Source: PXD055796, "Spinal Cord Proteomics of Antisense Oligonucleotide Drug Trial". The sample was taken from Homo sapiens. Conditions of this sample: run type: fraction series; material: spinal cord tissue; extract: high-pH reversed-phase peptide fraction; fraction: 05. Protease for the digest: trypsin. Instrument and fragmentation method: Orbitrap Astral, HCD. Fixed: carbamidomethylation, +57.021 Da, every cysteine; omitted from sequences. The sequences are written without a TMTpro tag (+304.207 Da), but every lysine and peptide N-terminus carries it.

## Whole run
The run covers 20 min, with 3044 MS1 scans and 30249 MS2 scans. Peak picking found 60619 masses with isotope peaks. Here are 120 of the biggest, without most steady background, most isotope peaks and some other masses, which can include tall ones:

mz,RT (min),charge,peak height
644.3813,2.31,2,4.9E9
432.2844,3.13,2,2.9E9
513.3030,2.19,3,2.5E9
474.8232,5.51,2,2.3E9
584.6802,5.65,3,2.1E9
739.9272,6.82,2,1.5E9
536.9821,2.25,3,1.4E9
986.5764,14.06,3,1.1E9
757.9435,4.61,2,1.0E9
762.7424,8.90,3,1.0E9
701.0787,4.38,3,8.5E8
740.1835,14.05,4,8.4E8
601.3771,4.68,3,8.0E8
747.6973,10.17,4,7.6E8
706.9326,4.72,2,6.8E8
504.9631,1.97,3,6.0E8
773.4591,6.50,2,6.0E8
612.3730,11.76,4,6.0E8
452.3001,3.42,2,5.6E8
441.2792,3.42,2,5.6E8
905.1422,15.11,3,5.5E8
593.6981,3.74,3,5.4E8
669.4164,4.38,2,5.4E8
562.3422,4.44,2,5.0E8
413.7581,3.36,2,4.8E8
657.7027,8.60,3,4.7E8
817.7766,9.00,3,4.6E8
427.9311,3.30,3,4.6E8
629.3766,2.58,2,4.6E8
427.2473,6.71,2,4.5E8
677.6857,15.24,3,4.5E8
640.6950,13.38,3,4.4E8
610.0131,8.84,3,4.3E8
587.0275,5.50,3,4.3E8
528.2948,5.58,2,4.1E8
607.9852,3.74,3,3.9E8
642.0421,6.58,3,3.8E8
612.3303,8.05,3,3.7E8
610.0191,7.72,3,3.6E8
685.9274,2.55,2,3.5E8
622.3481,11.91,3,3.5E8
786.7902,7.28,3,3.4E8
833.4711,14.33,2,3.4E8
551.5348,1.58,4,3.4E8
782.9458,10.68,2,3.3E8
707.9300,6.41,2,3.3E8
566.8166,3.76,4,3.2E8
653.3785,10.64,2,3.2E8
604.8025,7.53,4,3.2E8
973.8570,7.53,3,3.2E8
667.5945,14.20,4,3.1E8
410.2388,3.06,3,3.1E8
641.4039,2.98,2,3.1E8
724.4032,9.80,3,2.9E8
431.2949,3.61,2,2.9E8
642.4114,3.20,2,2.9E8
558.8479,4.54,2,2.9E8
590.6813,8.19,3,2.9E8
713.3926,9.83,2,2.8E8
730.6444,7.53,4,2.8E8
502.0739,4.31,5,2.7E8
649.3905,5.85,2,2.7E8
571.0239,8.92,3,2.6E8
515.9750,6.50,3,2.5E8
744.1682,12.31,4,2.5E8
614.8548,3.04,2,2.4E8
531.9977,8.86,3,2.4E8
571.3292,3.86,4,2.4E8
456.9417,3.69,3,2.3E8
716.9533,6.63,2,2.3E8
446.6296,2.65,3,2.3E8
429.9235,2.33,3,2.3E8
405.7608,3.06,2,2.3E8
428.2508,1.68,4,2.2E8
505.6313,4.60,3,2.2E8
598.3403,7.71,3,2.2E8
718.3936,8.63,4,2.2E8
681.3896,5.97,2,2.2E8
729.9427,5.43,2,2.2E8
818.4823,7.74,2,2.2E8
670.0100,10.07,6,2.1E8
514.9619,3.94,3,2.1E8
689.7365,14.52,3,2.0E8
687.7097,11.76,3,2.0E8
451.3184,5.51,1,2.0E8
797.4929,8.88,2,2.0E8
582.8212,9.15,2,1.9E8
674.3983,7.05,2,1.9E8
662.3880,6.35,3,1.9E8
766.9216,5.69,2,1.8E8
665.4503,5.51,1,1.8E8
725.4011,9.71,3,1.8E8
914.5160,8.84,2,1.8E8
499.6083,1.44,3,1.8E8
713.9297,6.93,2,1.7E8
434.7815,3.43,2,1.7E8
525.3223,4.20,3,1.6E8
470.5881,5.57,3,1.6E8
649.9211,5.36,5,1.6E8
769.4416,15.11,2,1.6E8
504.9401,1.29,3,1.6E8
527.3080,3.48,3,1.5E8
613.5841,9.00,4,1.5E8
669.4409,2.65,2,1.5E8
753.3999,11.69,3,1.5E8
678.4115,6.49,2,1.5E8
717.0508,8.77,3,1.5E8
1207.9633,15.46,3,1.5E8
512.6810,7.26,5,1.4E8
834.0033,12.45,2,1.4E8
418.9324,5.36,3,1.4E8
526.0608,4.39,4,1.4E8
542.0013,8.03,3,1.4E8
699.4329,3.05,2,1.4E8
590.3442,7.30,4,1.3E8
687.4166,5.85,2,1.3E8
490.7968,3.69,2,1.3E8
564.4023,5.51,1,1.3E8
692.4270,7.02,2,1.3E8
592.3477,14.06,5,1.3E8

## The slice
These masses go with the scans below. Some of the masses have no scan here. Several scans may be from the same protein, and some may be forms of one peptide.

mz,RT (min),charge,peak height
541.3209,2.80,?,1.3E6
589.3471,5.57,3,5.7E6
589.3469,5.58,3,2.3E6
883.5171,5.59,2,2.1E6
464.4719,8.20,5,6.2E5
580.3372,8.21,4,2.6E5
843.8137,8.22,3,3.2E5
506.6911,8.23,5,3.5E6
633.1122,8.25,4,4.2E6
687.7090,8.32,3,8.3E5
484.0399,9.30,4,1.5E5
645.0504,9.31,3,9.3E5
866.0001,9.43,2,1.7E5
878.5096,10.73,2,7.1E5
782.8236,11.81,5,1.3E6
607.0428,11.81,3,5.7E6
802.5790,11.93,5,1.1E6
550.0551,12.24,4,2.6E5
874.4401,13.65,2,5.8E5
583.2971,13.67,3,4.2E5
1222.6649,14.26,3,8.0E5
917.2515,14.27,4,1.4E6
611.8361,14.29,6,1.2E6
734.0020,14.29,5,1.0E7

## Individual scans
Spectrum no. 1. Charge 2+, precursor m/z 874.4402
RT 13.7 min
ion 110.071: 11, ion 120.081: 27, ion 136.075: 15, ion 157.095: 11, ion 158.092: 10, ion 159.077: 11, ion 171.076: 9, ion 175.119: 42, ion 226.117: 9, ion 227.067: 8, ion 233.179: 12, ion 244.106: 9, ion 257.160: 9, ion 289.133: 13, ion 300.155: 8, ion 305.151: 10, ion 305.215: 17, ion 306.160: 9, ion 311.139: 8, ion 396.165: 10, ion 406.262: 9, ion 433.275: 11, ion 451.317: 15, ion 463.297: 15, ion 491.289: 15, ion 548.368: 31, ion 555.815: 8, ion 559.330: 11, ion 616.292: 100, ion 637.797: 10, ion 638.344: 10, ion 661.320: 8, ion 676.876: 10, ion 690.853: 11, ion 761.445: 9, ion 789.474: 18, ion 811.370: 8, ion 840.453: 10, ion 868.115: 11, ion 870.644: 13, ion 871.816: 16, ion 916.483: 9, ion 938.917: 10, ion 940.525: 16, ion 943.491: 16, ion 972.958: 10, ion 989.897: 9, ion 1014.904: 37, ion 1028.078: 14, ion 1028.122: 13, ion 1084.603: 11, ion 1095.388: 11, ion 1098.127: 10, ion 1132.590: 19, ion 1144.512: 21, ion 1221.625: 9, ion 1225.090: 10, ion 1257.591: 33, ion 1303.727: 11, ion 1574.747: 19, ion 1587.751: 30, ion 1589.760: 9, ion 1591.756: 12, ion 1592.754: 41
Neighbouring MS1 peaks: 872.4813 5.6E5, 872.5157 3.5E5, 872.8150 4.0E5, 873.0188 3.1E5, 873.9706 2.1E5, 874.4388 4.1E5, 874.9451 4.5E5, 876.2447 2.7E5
Identified fragments: 175.119 [y1 +R], 306.160 [y2 +M], 616.292 [y4 +YF], 1144.512 [y10], 1257.591 [y11 +L], 491.289 [b1 +W], 1132.590 [b8], 158.092 [y1-NH3], 289.133 [y2-NH3], 463.297 [a1], 300.155 [internal-AVE], 120.081 [immonium F], 136.075 [immonium Y], 305.215 [tag ion]
Candidate: WLGGAVEDYFMR
Confidence in the match: fairly high, 90%
Protein: Pre-rRNA-processing protein TSR2 homolog (TSR2, Q969E8)

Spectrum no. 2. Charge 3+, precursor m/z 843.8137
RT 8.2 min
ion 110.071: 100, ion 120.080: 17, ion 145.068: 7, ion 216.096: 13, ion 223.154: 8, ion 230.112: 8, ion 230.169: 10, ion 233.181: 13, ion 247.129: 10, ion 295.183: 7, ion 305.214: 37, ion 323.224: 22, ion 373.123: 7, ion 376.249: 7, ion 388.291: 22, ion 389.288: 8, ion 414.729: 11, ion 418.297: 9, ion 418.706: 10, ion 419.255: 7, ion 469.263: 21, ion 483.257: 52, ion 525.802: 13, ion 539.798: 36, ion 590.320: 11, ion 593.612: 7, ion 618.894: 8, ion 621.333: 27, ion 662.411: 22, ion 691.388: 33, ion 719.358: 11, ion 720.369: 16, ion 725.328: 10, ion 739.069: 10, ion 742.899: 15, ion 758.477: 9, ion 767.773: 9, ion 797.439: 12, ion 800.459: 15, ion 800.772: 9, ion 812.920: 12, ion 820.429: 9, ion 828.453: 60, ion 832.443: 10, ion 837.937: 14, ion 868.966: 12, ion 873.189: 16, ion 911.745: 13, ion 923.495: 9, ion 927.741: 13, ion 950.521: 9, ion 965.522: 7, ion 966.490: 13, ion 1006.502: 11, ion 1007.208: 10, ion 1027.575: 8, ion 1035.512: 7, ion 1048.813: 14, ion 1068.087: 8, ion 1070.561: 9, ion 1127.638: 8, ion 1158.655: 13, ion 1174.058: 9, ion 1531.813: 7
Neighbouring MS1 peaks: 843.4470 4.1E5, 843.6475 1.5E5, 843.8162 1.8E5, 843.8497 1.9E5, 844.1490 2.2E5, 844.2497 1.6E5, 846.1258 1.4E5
Identified fragments: 230.112 [y2 +PN], 662.411 [y3 +K], 376.249 [b1 +A], 691.388 [b4 +LSD], 828.453 [b5 +H], 414.729 [b5++], 483.257 [b6++ +H], 539.798 [b7++ +I], 621.333 [b8++ +Y], 1158.655 [y8-NH3], 868.966 [b13-H2O++], 800.459 [a5], 110.071 [immonium H], 305.214 [tag ion]
Candidate: ALSDHHIYLEGTLLKPN
Confidence in the match: high, 99%
Protein: Fructose-bisphosphate aldolase A (ALDOA, P04075)

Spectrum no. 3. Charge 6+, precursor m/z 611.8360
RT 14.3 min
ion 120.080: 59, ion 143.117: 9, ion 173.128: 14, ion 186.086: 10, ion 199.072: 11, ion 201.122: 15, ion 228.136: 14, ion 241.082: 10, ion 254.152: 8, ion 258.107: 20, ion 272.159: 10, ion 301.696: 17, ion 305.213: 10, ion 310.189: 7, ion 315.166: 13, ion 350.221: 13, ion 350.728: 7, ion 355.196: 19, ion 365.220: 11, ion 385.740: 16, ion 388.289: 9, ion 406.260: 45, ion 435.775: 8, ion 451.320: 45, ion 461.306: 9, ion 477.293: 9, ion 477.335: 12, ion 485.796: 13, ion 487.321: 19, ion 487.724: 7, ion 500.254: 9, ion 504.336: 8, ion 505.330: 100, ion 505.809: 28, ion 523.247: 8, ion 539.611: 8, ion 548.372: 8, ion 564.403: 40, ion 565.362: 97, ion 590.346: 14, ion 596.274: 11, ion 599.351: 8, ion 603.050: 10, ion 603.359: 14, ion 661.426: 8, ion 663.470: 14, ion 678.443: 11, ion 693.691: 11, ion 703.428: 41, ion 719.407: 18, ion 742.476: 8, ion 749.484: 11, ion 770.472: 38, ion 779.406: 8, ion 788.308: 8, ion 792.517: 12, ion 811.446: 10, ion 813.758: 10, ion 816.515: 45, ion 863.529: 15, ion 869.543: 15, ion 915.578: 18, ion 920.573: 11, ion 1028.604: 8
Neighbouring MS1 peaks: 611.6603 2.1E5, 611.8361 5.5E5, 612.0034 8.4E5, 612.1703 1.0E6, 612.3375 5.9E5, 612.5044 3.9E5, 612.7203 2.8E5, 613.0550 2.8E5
Identified fragments: 451.320 [y1 +K], 565.362 [y2 +N], 678.443 [y3 +I], 749.484 [y4 +A], 863.529 [y5 +N], 406.260 [b1 +T], 505.330 [b2 +V], 770.472 [b5 +PPA], 869.543 [b6 +V], 661.426 [y3-NH3], 487.321 [b2-H2O], 477.335 [a2], 742.476 [a5], 173.128 [internal-VT-CO], 186.086 [internal-GQ], 201.122 [internal-VT], 228.136 [internal-IN], 254.152 [internal-AVT-H2O], 272.159 [internal-AVT], 315.166 [internal-SIN], 365.220 [internal-VPPA], 120.080 [immonium F], 305.213 [tag ion]
Candidate: TVPPAVTGITFLSGGQSEEEASINLNAINK
Confidence in the match: fairly high, 90%
Protein: Fructose-bisphosphate aldolase A (ALDOA, P04075)

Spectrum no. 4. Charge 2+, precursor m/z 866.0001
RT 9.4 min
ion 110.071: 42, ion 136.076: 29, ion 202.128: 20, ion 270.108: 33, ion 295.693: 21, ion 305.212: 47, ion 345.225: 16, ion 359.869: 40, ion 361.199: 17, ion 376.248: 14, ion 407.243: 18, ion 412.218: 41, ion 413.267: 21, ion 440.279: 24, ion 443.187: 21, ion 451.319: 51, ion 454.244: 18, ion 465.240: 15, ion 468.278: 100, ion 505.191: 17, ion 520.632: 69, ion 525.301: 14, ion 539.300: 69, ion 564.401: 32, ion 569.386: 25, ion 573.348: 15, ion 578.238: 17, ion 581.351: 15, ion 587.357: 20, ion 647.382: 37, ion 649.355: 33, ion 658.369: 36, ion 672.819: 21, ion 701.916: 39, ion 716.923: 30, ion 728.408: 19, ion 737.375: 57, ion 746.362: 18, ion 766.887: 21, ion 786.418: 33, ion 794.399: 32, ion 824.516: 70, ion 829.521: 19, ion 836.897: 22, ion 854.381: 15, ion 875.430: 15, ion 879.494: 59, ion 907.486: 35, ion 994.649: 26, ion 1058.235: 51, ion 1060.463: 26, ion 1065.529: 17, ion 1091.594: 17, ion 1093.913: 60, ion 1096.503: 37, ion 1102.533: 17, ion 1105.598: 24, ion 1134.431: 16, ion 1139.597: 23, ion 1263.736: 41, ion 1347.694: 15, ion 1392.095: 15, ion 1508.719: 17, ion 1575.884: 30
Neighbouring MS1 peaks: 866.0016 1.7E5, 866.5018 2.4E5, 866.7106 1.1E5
Identified fragments: 451.319 [y1 +K], 564.401 [y2 +L], 824.516 [y4 +PY], 1263.736 [y9], 468.278 [b1 +Y], 525.301 [b2 +G], 737.375 [b4 +PD], 794.399 [b5 +G], 907.486 [b6 +L], 440.279 [a1], 879.494 [a6], 270.108 [internal-GPD], 136.076 [immonium Y], 305.212 [tag ion]
Candidate: YGPDGLPYLK
Confidence in the match: high, 99%
Protein: Fibroblast growth factor receptor 2 (FGFR2, P21802)

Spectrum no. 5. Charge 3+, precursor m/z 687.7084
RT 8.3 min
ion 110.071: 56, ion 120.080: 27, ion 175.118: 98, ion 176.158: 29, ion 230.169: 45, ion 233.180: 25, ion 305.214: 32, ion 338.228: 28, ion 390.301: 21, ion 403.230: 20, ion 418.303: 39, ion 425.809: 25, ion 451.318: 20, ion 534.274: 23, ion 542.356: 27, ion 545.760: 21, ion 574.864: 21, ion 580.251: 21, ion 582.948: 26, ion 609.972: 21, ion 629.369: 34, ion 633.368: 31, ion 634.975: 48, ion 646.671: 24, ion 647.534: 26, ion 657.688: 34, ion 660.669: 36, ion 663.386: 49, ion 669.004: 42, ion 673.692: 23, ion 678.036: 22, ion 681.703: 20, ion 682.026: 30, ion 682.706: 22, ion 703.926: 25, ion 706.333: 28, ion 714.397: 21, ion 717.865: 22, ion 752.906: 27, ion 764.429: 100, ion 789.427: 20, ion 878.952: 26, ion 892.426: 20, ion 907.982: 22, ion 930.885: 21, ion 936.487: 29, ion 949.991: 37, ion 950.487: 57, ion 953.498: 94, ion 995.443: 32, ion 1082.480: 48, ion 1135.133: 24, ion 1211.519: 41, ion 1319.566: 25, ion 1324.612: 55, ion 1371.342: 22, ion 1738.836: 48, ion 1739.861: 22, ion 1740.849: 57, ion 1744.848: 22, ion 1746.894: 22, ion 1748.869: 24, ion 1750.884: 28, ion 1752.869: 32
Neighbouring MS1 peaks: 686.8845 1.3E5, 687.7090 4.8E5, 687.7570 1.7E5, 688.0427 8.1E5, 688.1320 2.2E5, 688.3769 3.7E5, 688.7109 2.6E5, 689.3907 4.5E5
Identified fragments: 175.118 [y1 +R], 403.230 [y3 +VE], 534.274 [y4 +M], 995.443 [y8], 1082.480 [y9 +S], 1211.519 [y10 +E], 1324.612 [y11 +L], 425.809 [b2++ +KL], 663.386 [b6++], 764.429 [b8++ +MA], 681.703 [precursor-H2O+++], 682.026 [precursor-NH3+++], 305.214 [tag ion]
Candidate: KLESQMMAMVER
Confidence in the match: high, 99%
Protein: Colorectal mutant cancer protein (MCC, P23508)

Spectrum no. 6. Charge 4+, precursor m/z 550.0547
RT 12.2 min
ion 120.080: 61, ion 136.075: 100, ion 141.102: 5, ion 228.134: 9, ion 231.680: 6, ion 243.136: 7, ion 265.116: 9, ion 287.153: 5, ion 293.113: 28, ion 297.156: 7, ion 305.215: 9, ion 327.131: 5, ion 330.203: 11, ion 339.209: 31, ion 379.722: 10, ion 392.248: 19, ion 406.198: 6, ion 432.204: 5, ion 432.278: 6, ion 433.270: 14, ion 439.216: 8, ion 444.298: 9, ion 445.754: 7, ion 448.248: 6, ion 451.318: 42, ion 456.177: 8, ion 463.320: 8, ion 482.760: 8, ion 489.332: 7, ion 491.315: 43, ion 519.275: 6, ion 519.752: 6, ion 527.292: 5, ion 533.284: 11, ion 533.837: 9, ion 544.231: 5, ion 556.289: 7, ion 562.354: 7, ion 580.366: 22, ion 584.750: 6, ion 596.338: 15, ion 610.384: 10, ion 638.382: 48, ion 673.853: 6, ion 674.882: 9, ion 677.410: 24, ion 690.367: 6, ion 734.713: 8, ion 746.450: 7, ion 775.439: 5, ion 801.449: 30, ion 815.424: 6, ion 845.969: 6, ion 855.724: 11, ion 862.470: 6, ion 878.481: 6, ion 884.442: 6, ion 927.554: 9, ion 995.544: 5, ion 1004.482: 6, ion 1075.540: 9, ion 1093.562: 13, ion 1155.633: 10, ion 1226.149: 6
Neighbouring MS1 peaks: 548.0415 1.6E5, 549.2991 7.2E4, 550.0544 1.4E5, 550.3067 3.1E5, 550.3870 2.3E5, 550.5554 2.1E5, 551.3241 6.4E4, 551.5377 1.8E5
Identified fragments: 451.318 [y1 +K], 580.366 [y2 +E], 677.410 [y3 +P], 339.209 [y3++], 878.481 [y5 +NS], 392.248 [b1 +S], 491.315 [b2 +V], 638.382 [b3 +F], 801.449 [b4 +Y], 1093.562 [b6 +YE], 562.354 [y2-H2O], 330.203 [y3-H2O++], 746.450 [y4-H2O], 690.367 [y9-NH3++], 1075.540 [b6-H2O], 463.320 [a2], 610.384 [a3], 228.134 [internal-LN], 243.136 [internal-EI], 265.116 [internal-YE-CO], 293.113 [internal-YE], 327.131 [internal-YY], 406.198 [internal-YEI], 456.177 [internal-YYE], 120.080 [immonium F], 136.075 [immonium Y], 305.215 [tag ion]
Candidate: SVFYYEILNSPEK
Confidence in the match: high, 99%
Protein: 14-3-3 protein zeta/delta (YWHAZ, P63104) (or a close relative)

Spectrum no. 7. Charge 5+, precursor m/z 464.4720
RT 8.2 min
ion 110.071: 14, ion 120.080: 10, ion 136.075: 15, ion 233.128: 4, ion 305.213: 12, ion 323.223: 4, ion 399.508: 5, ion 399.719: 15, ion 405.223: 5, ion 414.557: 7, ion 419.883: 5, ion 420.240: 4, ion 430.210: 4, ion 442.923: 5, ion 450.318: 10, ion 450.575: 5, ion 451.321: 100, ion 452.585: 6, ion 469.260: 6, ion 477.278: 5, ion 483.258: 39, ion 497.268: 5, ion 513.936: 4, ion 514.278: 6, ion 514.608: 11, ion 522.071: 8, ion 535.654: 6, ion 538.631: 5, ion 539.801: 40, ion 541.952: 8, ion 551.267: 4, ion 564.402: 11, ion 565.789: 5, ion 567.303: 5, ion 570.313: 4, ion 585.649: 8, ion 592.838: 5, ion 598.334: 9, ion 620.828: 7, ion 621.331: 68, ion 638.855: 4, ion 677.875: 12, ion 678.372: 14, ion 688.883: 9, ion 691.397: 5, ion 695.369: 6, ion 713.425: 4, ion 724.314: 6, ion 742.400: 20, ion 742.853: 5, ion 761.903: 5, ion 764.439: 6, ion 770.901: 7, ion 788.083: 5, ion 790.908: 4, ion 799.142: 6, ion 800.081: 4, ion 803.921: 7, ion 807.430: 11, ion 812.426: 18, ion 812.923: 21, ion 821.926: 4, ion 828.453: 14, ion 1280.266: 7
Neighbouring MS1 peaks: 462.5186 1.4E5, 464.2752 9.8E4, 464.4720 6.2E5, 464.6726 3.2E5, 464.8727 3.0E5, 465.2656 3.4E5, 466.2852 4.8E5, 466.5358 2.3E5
Compared with scan 2, this peptide measures about 211.10 Da lighter. Shared peaks include that scan's b4, b5, b6++, b7++ and b8++. Moved by the same mass: that scan's y3 to 451.321 (y1 here).
Identified fragments: 451.321 [y1 +K], 564.402 [y2 +L], 691.397 [b4], 828.453 [b5 +H], 483.258 [b6++ +H], 539.801 [b7++ +I], 621.331 [b8++ +Y], 414.557 [b8+++], 677.875 [b9++ +L], 742.400 [b10++ +E], 770.901 [b11++ +G], 514.278 [b11+++], 585.649 [b13+++ +TL], 761.903 [b11-H2O++], 812.426 [b12-H2O++], 110.071 [immonium H], 136.075 [immonium Y], 305.213 [tag ion], 514.608 [b11+++ 13C], 678.372 [b9++ 13C], 812.923 [b12-H2O++ 13C]
Candidate: ALSDHHIYLEGTLLK
Confidence in the match: high, 99%
Protein: Fructose-bisphosphate aldolase A (ALDOA, P04075)

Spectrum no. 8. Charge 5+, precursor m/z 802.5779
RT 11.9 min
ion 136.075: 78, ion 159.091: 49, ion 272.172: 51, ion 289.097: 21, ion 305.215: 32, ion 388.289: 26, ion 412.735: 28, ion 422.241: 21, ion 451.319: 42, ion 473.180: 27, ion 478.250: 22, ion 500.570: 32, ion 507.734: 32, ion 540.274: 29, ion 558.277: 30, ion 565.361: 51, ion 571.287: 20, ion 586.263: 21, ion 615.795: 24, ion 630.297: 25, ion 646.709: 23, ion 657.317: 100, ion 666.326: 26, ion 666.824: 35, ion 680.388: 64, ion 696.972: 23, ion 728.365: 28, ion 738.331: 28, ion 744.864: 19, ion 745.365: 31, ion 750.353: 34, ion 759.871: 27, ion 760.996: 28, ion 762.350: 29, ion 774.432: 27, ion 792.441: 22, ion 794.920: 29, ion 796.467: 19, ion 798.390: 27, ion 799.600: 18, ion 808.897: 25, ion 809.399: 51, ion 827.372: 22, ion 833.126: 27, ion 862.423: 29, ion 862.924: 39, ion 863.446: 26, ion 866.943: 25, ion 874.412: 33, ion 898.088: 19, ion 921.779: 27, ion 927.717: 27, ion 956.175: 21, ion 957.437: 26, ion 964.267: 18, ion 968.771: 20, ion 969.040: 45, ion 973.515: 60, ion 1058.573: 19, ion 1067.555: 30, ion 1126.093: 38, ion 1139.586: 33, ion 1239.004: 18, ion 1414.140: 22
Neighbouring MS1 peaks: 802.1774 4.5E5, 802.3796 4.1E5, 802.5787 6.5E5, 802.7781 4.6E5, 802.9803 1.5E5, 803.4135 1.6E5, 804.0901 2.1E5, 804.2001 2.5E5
Identified fragments: 451.319 [y1 +K], 565.361 [y2 +N], 680.388 [y3 +D], 1067.555 [y7], 862.423 [y14++], 973.515 [b6], 615.795 [b8++ +PC], 666.326 [b9++ +T], 808.897 [b11++ +WV], 874.412 [b12++ +M], 412.735 [b5-H2O++], 478.250 [b6-H2O++], 657.317 [b9-H2O++], 750.353 [b10-H2O++], 289.097 [internal-GCA], 473.180 [internal-PSGCA], 586.263 [internal-PSGCAI], 136.075 [immonium Y], 159.091 [immonium W], 305.215 [tag ion], 666.824 [b9++ 13C], 809.399 [b11++ 13C], 862.924 [y14++ 13C]
Candidate: EHAVTMPCTWVMACAYAPSGCAIACGGLDNK via the M+2 peak
Confidence in the match: fairly high, 90%
Protein: Guanine nucleotide-binding protein subunit beta-5 (GNB5, O14775)

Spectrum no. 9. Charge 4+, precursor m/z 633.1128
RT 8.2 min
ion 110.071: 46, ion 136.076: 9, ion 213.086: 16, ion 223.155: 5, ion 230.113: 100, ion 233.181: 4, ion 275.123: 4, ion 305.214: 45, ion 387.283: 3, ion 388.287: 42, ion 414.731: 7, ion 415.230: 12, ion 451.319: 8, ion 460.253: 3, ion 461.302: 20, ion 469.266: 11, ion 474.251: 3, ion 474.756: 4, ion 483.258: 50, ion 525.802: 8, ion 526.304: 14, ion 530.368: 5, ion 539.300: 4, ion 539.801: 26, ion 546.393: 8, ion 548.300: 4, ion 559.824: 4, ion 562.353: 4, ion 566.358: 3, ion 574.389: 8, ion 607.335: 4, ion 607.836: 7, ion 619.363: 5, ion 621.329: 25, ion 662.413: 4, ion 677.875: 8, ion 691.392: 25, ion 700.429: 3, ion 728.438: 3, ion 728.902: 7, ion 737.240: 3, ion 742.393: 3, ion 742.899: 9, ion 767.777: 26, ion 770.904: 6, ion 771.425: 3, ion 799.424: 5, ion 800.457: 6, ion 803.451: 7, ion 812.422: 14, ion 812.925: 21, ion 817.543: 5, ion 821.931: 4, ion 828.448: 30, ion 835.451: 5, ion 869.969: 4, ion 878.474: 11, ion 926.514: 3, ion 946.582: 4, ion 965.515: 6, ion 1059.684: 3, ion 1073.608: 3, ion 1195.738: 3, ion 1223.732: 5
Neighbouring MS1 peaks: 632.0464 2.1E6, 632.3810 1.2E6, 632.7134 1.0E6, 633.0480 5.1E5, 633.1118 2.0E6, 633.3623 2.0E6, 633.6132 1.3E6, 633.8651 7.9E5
Same neutral mass as scan 2, at another charge and at about the same time. Shared peaks include scan 2's b4, b5, b5++, b6++, b7++, b8++, y2 and y3.
Identified fragments: 230.113 [y2 +PN], 662.413 [y3 +K], 539.300 [y16++++], 691.392 [b4], 828.448 [b5 +H], 414.731 [b5++], 965.515 [b6 +H], 483.258 [b6++], 539.801 [b7++ +I], 621.329 [b8++ +Y], 677.875 [b9++ +L], 742.393 [b10++ +E], 770.904 [b11++ +G], 213.086 [y2-NH3], 474.251 [b6-H2O++], 812.422 [b12-H2O++], 800.457 [a5], 275.123 [internal-HH], 546.393 [internal-LK], 110.071 [immonium H], 136.076 [immonium Y], 305.214 [tag ion], 474.756 [b6-H2O++ 13C], 812.925 [b12-H2O++ 13C]
Candidate: ALSDHHIYLEGTLLKPN
Confidence in the match: high, 99%
Protein: Fructose-bisphosphate aldolase A (ALDOA, P04075)

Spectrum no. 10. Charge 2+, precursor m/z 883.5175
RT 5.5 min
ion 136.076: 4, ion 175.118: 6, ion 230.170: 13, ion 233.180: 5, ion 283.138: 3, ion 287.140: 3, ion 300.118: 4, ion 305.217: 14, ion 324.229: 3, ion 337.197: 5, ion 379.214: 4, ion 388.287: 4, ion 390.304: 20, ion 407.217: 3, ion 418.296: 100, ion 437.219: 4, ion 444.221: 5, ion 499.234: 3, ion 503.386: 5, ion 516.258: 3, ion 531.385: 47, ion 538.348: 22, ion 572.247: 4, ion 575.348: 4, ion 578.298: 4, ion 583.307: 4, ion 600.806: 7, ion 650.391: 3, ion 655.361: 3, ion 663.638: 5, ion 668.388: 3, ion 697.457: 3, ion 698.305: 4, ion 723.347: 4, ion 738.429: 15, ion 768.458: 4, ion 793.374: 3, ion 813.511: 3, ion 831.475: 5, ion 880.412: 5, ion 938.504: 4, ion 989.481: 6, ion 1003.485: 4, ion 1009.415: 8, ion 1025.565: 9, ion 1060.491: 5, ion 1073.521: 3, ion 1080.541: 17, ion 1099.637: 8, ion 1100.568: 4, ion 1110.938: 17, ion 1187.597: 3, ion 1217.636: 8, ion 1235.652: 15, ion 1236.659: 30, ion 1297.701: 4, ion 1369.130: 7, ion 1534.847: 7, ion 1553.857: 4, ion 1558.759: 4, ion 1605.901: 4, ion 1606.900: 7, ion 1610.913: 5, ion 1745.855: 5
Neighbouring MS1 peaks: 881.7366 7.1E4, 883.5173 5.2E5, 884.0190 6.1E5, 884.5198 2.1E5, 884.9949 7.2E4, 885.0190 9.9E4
Identified fragments: 538.348 [y2 +SK], 738.429 [y4 +AE], 1235.652 [y9], 418.296 [b1 +L], 531.385 [b2 +I], 813.511 [b5 +PNA], 1099.637 [b8 +SQA], 1217.636 [y9-H2O], 1297.701 [b10-H2O], 390.304 [a1], 503.386 [a2], 283.138 [internal-PNA]
Candidate: LIPNASQAESK
Confidence in the match: high, 99%
Protein: 14-3-3 protein zeta/delta (YWHAZ, P63104)

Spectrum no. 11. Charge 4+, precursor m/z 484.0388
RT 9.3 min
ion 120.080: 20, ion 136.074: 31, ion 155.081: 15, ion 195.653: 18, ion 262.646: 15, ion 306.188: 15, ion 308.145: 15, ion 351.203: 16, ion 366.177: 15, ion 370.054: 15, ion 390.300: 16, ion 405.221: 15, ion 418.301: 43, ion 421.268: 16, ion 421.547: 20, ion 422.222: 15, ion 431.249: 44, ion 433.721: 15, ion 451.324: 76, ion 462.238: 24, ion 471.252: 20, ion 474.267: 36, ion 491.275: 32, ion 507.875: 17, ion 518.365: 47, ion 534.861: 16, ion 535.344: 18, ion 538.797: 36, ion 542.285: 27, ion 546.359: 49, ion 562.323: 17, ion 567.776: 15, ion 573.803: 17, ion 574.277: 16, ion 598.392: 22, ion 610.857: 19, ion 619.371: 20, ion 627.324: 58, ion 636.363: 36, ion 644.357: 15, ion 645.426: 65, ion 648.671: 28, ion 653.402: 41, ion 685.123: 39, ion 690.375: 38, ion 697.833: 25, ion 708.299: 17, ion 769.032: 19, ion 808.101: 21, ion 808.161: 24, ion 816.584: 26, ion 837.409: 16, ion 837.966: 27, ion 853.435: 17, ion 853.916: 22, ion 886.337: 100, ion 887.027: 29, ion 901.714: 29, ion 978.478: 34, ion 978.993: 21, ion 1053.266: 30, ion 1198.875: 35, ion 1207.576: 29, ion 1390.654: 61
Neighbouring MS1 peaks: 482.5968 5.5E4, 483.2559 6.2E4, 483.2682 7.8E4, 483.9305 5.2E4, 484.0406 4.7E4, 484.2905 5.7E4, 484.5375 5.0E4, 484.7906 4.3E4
Identified fragments: 451.324 [y1 +K], 598.392 [y2 +F], 474.267 [y5++ +PDH], 538.797 [y6++ +E], 418.301 [b1 +I], 546.359 [b2 +Q], 645.426 [b3 +V], 636.363 [y8-NH3++], 390.300 [a1], 518.365 [a2], 120.080 [immonium F]
Candidate: IQVLVEPDHFK
Confidence in the match: high, 99%
Protein: Galectin-3 (LGALS3, P17931)

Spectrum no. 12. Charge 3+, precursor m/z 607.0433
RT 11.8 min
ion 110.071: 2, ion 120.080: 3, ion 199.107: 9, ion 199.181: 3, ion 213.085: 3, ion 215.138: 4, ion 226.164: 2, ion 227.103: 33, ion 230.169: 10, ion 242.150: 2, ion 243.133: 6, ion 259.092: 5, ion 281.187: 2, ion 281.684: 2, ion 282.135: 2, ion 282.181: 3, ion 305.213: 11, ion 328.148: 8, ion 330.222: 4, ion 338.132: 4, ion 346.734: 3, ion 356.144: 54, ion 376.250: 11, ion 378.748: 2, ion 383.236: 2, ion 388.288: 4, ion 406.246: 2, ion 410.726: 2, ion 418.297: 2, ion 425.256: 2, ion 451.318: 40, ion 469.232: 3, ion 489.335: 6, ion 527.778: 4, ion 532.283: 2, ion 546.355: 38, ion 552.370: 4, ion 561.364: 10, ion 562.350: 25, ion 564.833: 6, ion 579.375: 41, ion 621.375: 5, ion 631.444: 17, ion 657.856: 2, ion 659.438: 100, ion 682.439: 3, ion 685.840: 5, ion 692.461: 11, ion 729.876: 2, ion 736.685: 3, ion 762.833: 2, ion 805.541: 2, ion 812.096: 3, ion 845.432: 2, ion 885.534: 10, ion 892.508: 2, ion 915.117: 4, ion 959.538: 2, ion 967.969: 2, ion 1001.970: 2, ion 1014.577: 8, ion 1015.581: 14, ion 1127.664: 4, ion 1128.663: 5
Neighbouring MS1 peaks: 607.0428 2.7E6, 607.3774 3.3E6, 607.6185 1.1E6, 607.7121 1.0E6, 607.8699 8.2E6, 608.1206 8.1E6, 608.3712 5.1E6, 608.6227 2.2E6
Identified fragments: 451.318 [y1 +K], 226.164 [y1++], 579.375 [y2 +Q], 692.461 [y3 +I], 346.734 [y3++], 805.541 [y4 +L], 376.250 [b1 +A], 489.335 [b2 +I], 546.355 [b3 +G], 659.438 [b4 +L], 885.534 [b6 +PE], 1014.577 [b7 +E], 1127.664 [b8 +L], 561.364 [y2-H2O], 562.350 [y2-NH3], 631.444 [a4], 199.107 [internal-PE-CO], 215.138 [internal-EL-CO], 227.103 [internal-PE], 242.150 [internal-IQ], 243.133 [internal-EL], 259.092 [internal-EE], 338.132 [internal-PEE-H2O], 356.144 [internal-PEE], 305.213 [tag ion], 1128.663 [b8 13C]
Candidate: AIGLPEELIQK
Confidence in the match: high, 99%
Protein: Fatty acid-binding protein, liver (FABP1, P07148)

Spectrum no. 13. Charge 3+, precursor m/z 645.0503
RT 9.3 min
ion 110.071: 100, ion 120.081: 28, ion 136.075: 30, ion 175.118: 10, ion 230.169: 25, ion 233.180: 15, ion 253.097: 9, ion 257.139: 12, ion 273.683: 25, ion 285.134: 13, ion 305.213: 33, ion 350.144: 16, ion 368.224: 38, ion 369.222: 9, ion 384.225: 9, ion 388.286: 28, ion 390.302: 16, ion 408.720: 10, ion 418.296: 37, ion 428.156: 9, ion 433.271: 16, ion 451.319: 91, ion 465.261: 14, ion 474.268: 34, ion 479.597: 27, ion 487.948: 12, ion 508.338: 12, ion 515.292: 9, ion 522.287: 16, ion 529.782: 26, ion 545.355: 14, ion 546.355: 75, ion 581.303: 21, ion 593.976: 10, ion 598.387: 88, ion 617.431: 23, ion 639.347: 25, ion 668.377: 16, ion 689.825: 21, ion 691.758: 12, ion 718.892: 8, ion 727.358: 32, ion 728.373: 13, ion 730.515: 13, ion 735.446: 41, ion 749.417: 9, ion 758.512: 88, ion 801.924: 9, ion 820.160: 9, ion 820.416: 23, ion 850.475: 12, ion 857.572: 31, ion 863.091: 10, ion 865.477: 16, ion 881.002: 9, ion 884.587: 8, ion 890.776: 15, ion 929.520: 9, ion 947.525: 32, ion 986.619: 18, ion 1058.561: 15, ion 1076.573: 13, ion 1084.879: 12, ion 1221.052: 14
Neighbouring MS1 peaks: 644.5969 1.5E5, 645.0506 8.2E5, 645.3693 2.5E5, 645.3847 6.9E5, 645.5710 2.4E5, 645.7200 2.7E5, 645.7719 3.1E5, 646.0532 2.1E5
Same neutral mass as scan 11, in a different charge state and at about the same time. Recurring here: scan 11's b1, b2, y1, y2 and y5++.
Identified fragments: 451.319 [y1 +K], 598.387 [y2 +F], 735.446 [y3 +H], 368.224 [y3++], 850.475 [y4 +D], 947.525 [y5 +P], 474.268 [y5++], 1076.573 [y6 +E], 418.296 [b1 +I], 546.355 [b2 +Q], 758.512 [b4 +VL], 857.572 [b5 +V], 986.619 [b6 +E], 668.377 [b9++ +PDH], 929.520 [y5-H2O], 465.261 [y5-H2O++], 1058.561 [y6-H2O], 529.782 [y6-H2O++], 749.417 [y10-H2O++], 390.302 [a1], 617.431 [a3], 730.515 [a4], 257.139 [internal-HF-CO], 285.134 [internal-HF], 350.144 [internal-PDH], 110.071 [immonium H], 120.081 [immonium F], 305.213 [tag ion]
Candidate: IQVLVEPDHFK
Confidence in the match: high, 99%
Protein: Galectin-3 (LGALS3, P17931)

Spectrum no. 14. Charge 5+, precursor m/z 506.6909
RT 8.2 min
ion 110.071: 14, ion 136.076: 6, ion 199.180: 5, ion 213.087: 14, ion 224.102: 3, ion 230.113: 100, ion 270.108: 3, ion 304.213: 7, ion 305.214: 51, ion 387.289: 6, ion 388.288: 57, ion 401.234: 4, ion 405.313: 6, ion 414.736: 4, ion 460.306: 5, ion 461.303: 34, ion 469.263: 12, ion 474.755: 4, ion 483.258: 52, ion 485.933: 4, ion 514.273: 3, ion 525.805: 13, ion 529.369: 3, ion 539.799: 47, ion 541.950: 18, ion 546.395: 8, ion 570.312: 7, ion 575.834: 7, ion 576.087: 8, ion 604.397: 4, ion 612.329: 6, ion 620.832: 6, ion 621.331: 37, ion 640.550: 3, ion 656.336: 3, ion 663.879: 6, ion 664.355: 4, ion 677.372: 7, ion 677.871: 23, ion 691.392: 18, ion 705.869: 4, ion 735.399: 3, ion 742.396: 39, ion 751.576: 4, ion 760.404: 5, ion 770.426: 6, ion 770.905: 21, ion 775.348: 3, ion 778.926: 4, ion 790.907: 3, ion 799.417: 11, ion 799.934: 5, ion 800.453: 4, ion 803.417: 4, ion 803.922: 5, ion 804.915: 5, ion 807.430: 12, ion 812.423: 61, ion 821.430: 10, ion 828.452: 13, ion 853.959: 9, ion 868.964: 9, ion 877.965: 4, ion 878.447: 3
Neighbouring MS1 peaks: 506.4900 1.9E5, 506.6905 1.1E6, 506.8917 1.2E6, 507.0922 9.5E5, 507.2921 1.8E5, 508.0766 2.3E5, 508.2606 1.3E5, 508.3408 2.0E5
The same neutral mass as scan 2, in a different charge state and at about the same time. The peaks in common include that scan's b4, b5, b6++, b7++, b8++ and y2.
Identified fragments: 230.113 [y2 +PN], 691.392 [b4], 828.452 [b5 +H], 483.258 [b6++ +H], 539.799 [b7++ +I], 621.331 [b8++ +Y], 677.871 [b9++ +L], 742.396 [b10++ +E], 770.905 [b11++ +G], 514.273 [b11+++], 821.430 [b12++ +T], 877.965 [b13++ +L], 213.087 [y2-NH3], 612.329 [b8-H2O++], 812.423 [b12-H2O++], 868.964 [b13-H2O++], 800.453 [a5], 546.395 [internal-LK], 110.071 [immonium H], 136.076 [immonium Y], 305.214 [tag ion]
Candidate: ALSDHHIYLEGTLLKPN
Confidence in the match: high, 99%
Protein: Fructose-bisphosphate aldolase A (ALDOA, P04075)

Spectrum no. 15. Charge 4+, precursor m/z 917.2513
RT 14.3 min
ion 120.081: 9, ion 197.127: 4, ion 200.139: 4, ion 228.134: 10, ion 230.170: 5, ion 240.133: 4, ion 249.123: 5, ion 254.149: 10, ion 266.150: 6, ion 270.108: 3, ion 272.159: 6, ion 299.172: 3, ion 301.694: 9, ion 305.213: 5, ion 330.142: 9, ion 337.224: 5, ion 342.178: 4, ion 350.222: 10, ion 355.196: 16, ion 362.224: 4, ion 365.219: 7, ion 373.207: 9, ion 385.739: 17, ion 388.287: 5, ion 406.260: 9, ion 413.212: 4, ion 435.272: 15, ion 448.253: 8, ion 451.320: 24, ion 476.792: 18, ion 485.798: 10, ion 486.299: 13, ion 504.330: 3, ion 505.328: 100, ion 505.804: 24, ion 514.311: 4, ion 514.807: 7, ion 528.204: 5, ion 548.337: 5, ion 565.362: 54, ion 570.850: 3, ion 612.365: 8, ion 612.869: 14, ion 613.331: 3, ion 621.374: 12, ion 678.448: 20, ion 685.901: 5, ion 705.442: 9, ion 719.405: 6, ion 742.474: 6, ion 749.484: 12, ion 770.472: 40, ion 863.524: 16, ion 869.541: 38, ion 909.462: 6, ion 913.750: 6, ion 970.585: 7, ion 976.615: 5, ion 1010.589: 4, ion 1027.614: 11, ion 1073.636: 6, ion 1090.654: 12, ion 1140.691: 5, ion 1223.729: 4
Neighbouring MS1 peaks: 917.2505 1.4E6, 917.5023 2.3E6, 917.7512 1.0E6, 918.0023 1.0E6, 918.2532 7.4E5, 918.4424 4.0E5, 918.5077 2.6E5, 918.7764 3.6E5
The same neutral mass as scan 3, in a different charge state and at about the same time. The peaks in common include that scan's b2, b5, b6, y1, y2, y3, y4 and y5.
Identified fragments: 451.320 [y1 +K], 565.362 [y2 +N], 678.448 [y3 +I], 749.484 [y4 +A], 863.524 [y5 +N], 976.615 [y6 +L], 1090.654 [y7 +N], 406.260 [b1 +T], 505.328 [b2 +V], 770.472 [b5 +PPA], 869.541 [b6 +V], 970.585 [b7 +T], 1027.614 [b8 +G], 1140.691 [b9 +I], 548.337 [y2-NH3], 1073.636 [y7-NH3], 1223.729 [b10-H2O], 742.474 [a5], 197.127 [internal-VP], 200.139 [internal-IN-CO], 228.134 [internal-IN], 249.123 [internal-TF], 254.149 [internal-AVT-H2O], 266.150 [internal-PPA], 272.159 [internal-AVT], 299.172 [internal-LNA], 330.142 [internal-SGGQ], 342.178 [internal-NLN], 365.219 [internal-VPPA], 373.207 [internal-TGIT], 413.212 [internal-NLNA], 120.081 [immonium F], 305.213 [tag ion]
Candidate: TVPPAVTGITFLSGGQSEEEASINLNAINK
Confidence in the match: fairly high, 90%
Protein: Fructose-bisphosphate aldolase A (ALDOA, P04075)

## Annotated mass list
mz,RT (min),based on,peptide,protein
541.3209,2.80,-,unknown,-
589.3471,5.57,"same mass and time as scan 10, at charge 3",LIPNASQAESK,YWHAZ
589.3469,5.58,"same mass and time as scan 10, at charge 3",LIPNASQAESK,YWHAZ
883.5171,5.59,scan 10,LIPNASQAESK,YWHAZ
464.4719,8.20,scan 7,ALSDHHIYLEGTLLK,ALDOA
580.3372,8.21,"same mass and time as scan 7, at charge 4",ALSDHHIYLEGTLLK,ALDOA
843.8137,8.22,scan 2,ALSDHHIYLEGTLLKPN,ALDOA
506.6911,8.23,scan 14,ALSDHHIYLEGTLLKPN,ALDOA
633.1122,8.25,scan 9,ALSDHHIYLEGTLLKPN,ALDOA
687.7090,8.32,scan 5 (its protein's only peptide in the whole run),KLESQMMAMVER,MCC (rests on one peptide)
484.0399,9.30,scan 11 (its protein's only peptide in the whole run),IQVLVEPDHFK,LGALS3 (rests on one peptide)
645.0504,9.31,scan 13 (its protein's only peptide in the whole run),IQVLVEPDHFK,LGALS3 (rests on one peptide)
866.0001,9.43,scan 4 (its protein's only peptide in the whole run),YGPDGLPYLK,FGFR2 (rests on one peptide)
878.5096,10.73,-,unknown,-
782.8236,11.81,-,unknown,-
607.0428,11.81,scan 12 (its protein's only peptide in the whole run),AIGLPEELIQK,FABP1 (rests on one peptide)
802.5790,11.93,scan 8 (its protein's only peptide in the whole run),EHAVTMPCTWVMACAYAPSGCAIACGGLDNK via the M+2 peak,GNB5 (rests on one peptide)
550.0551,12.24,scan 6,SVFYYEILNSPEK,YWHAZ (or a close relative)
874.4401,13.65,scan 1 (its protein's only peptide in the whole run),WLGGAVEDYFMR,TSR2 (rests on one peptide)
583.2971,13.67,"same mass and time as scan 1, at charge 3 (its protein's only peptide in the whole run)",WLGGAVEDYFMR,TSR2 (rests on one peptide)
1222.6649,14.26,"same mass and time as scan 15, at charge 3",TVPPAVTGITFLSGGQSEEEASINLNAINK,ALDOA
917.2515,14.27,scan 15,TVPPAVTGITFLSGGQSEEEASINLNAINK,ALDOA
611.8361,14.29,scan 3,TVPPAVTGITFLSGGQSEEEASINLNAINK,ALDOA
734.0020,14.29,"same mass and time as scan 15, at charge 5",TVPPAVTGITFLSGGQSEEEASINLNAINK,ALDOA

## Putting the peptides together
- Scans 2, 3, 7, 9, 14 and 15: 3 peptides of Fructose-bisphosphate aldolase A (ALDOA, P04075). These scans cover residues 216-232 and 260-289 of its 364 residues.
- Scans 6 and 10: 2 peptides of 14-3-3 protein zeta/delta (YWHAZ, P63104). These scans cover residues 105-115 and 175-187 of its 245 residues. 1 of the peptides could also come from a close relative.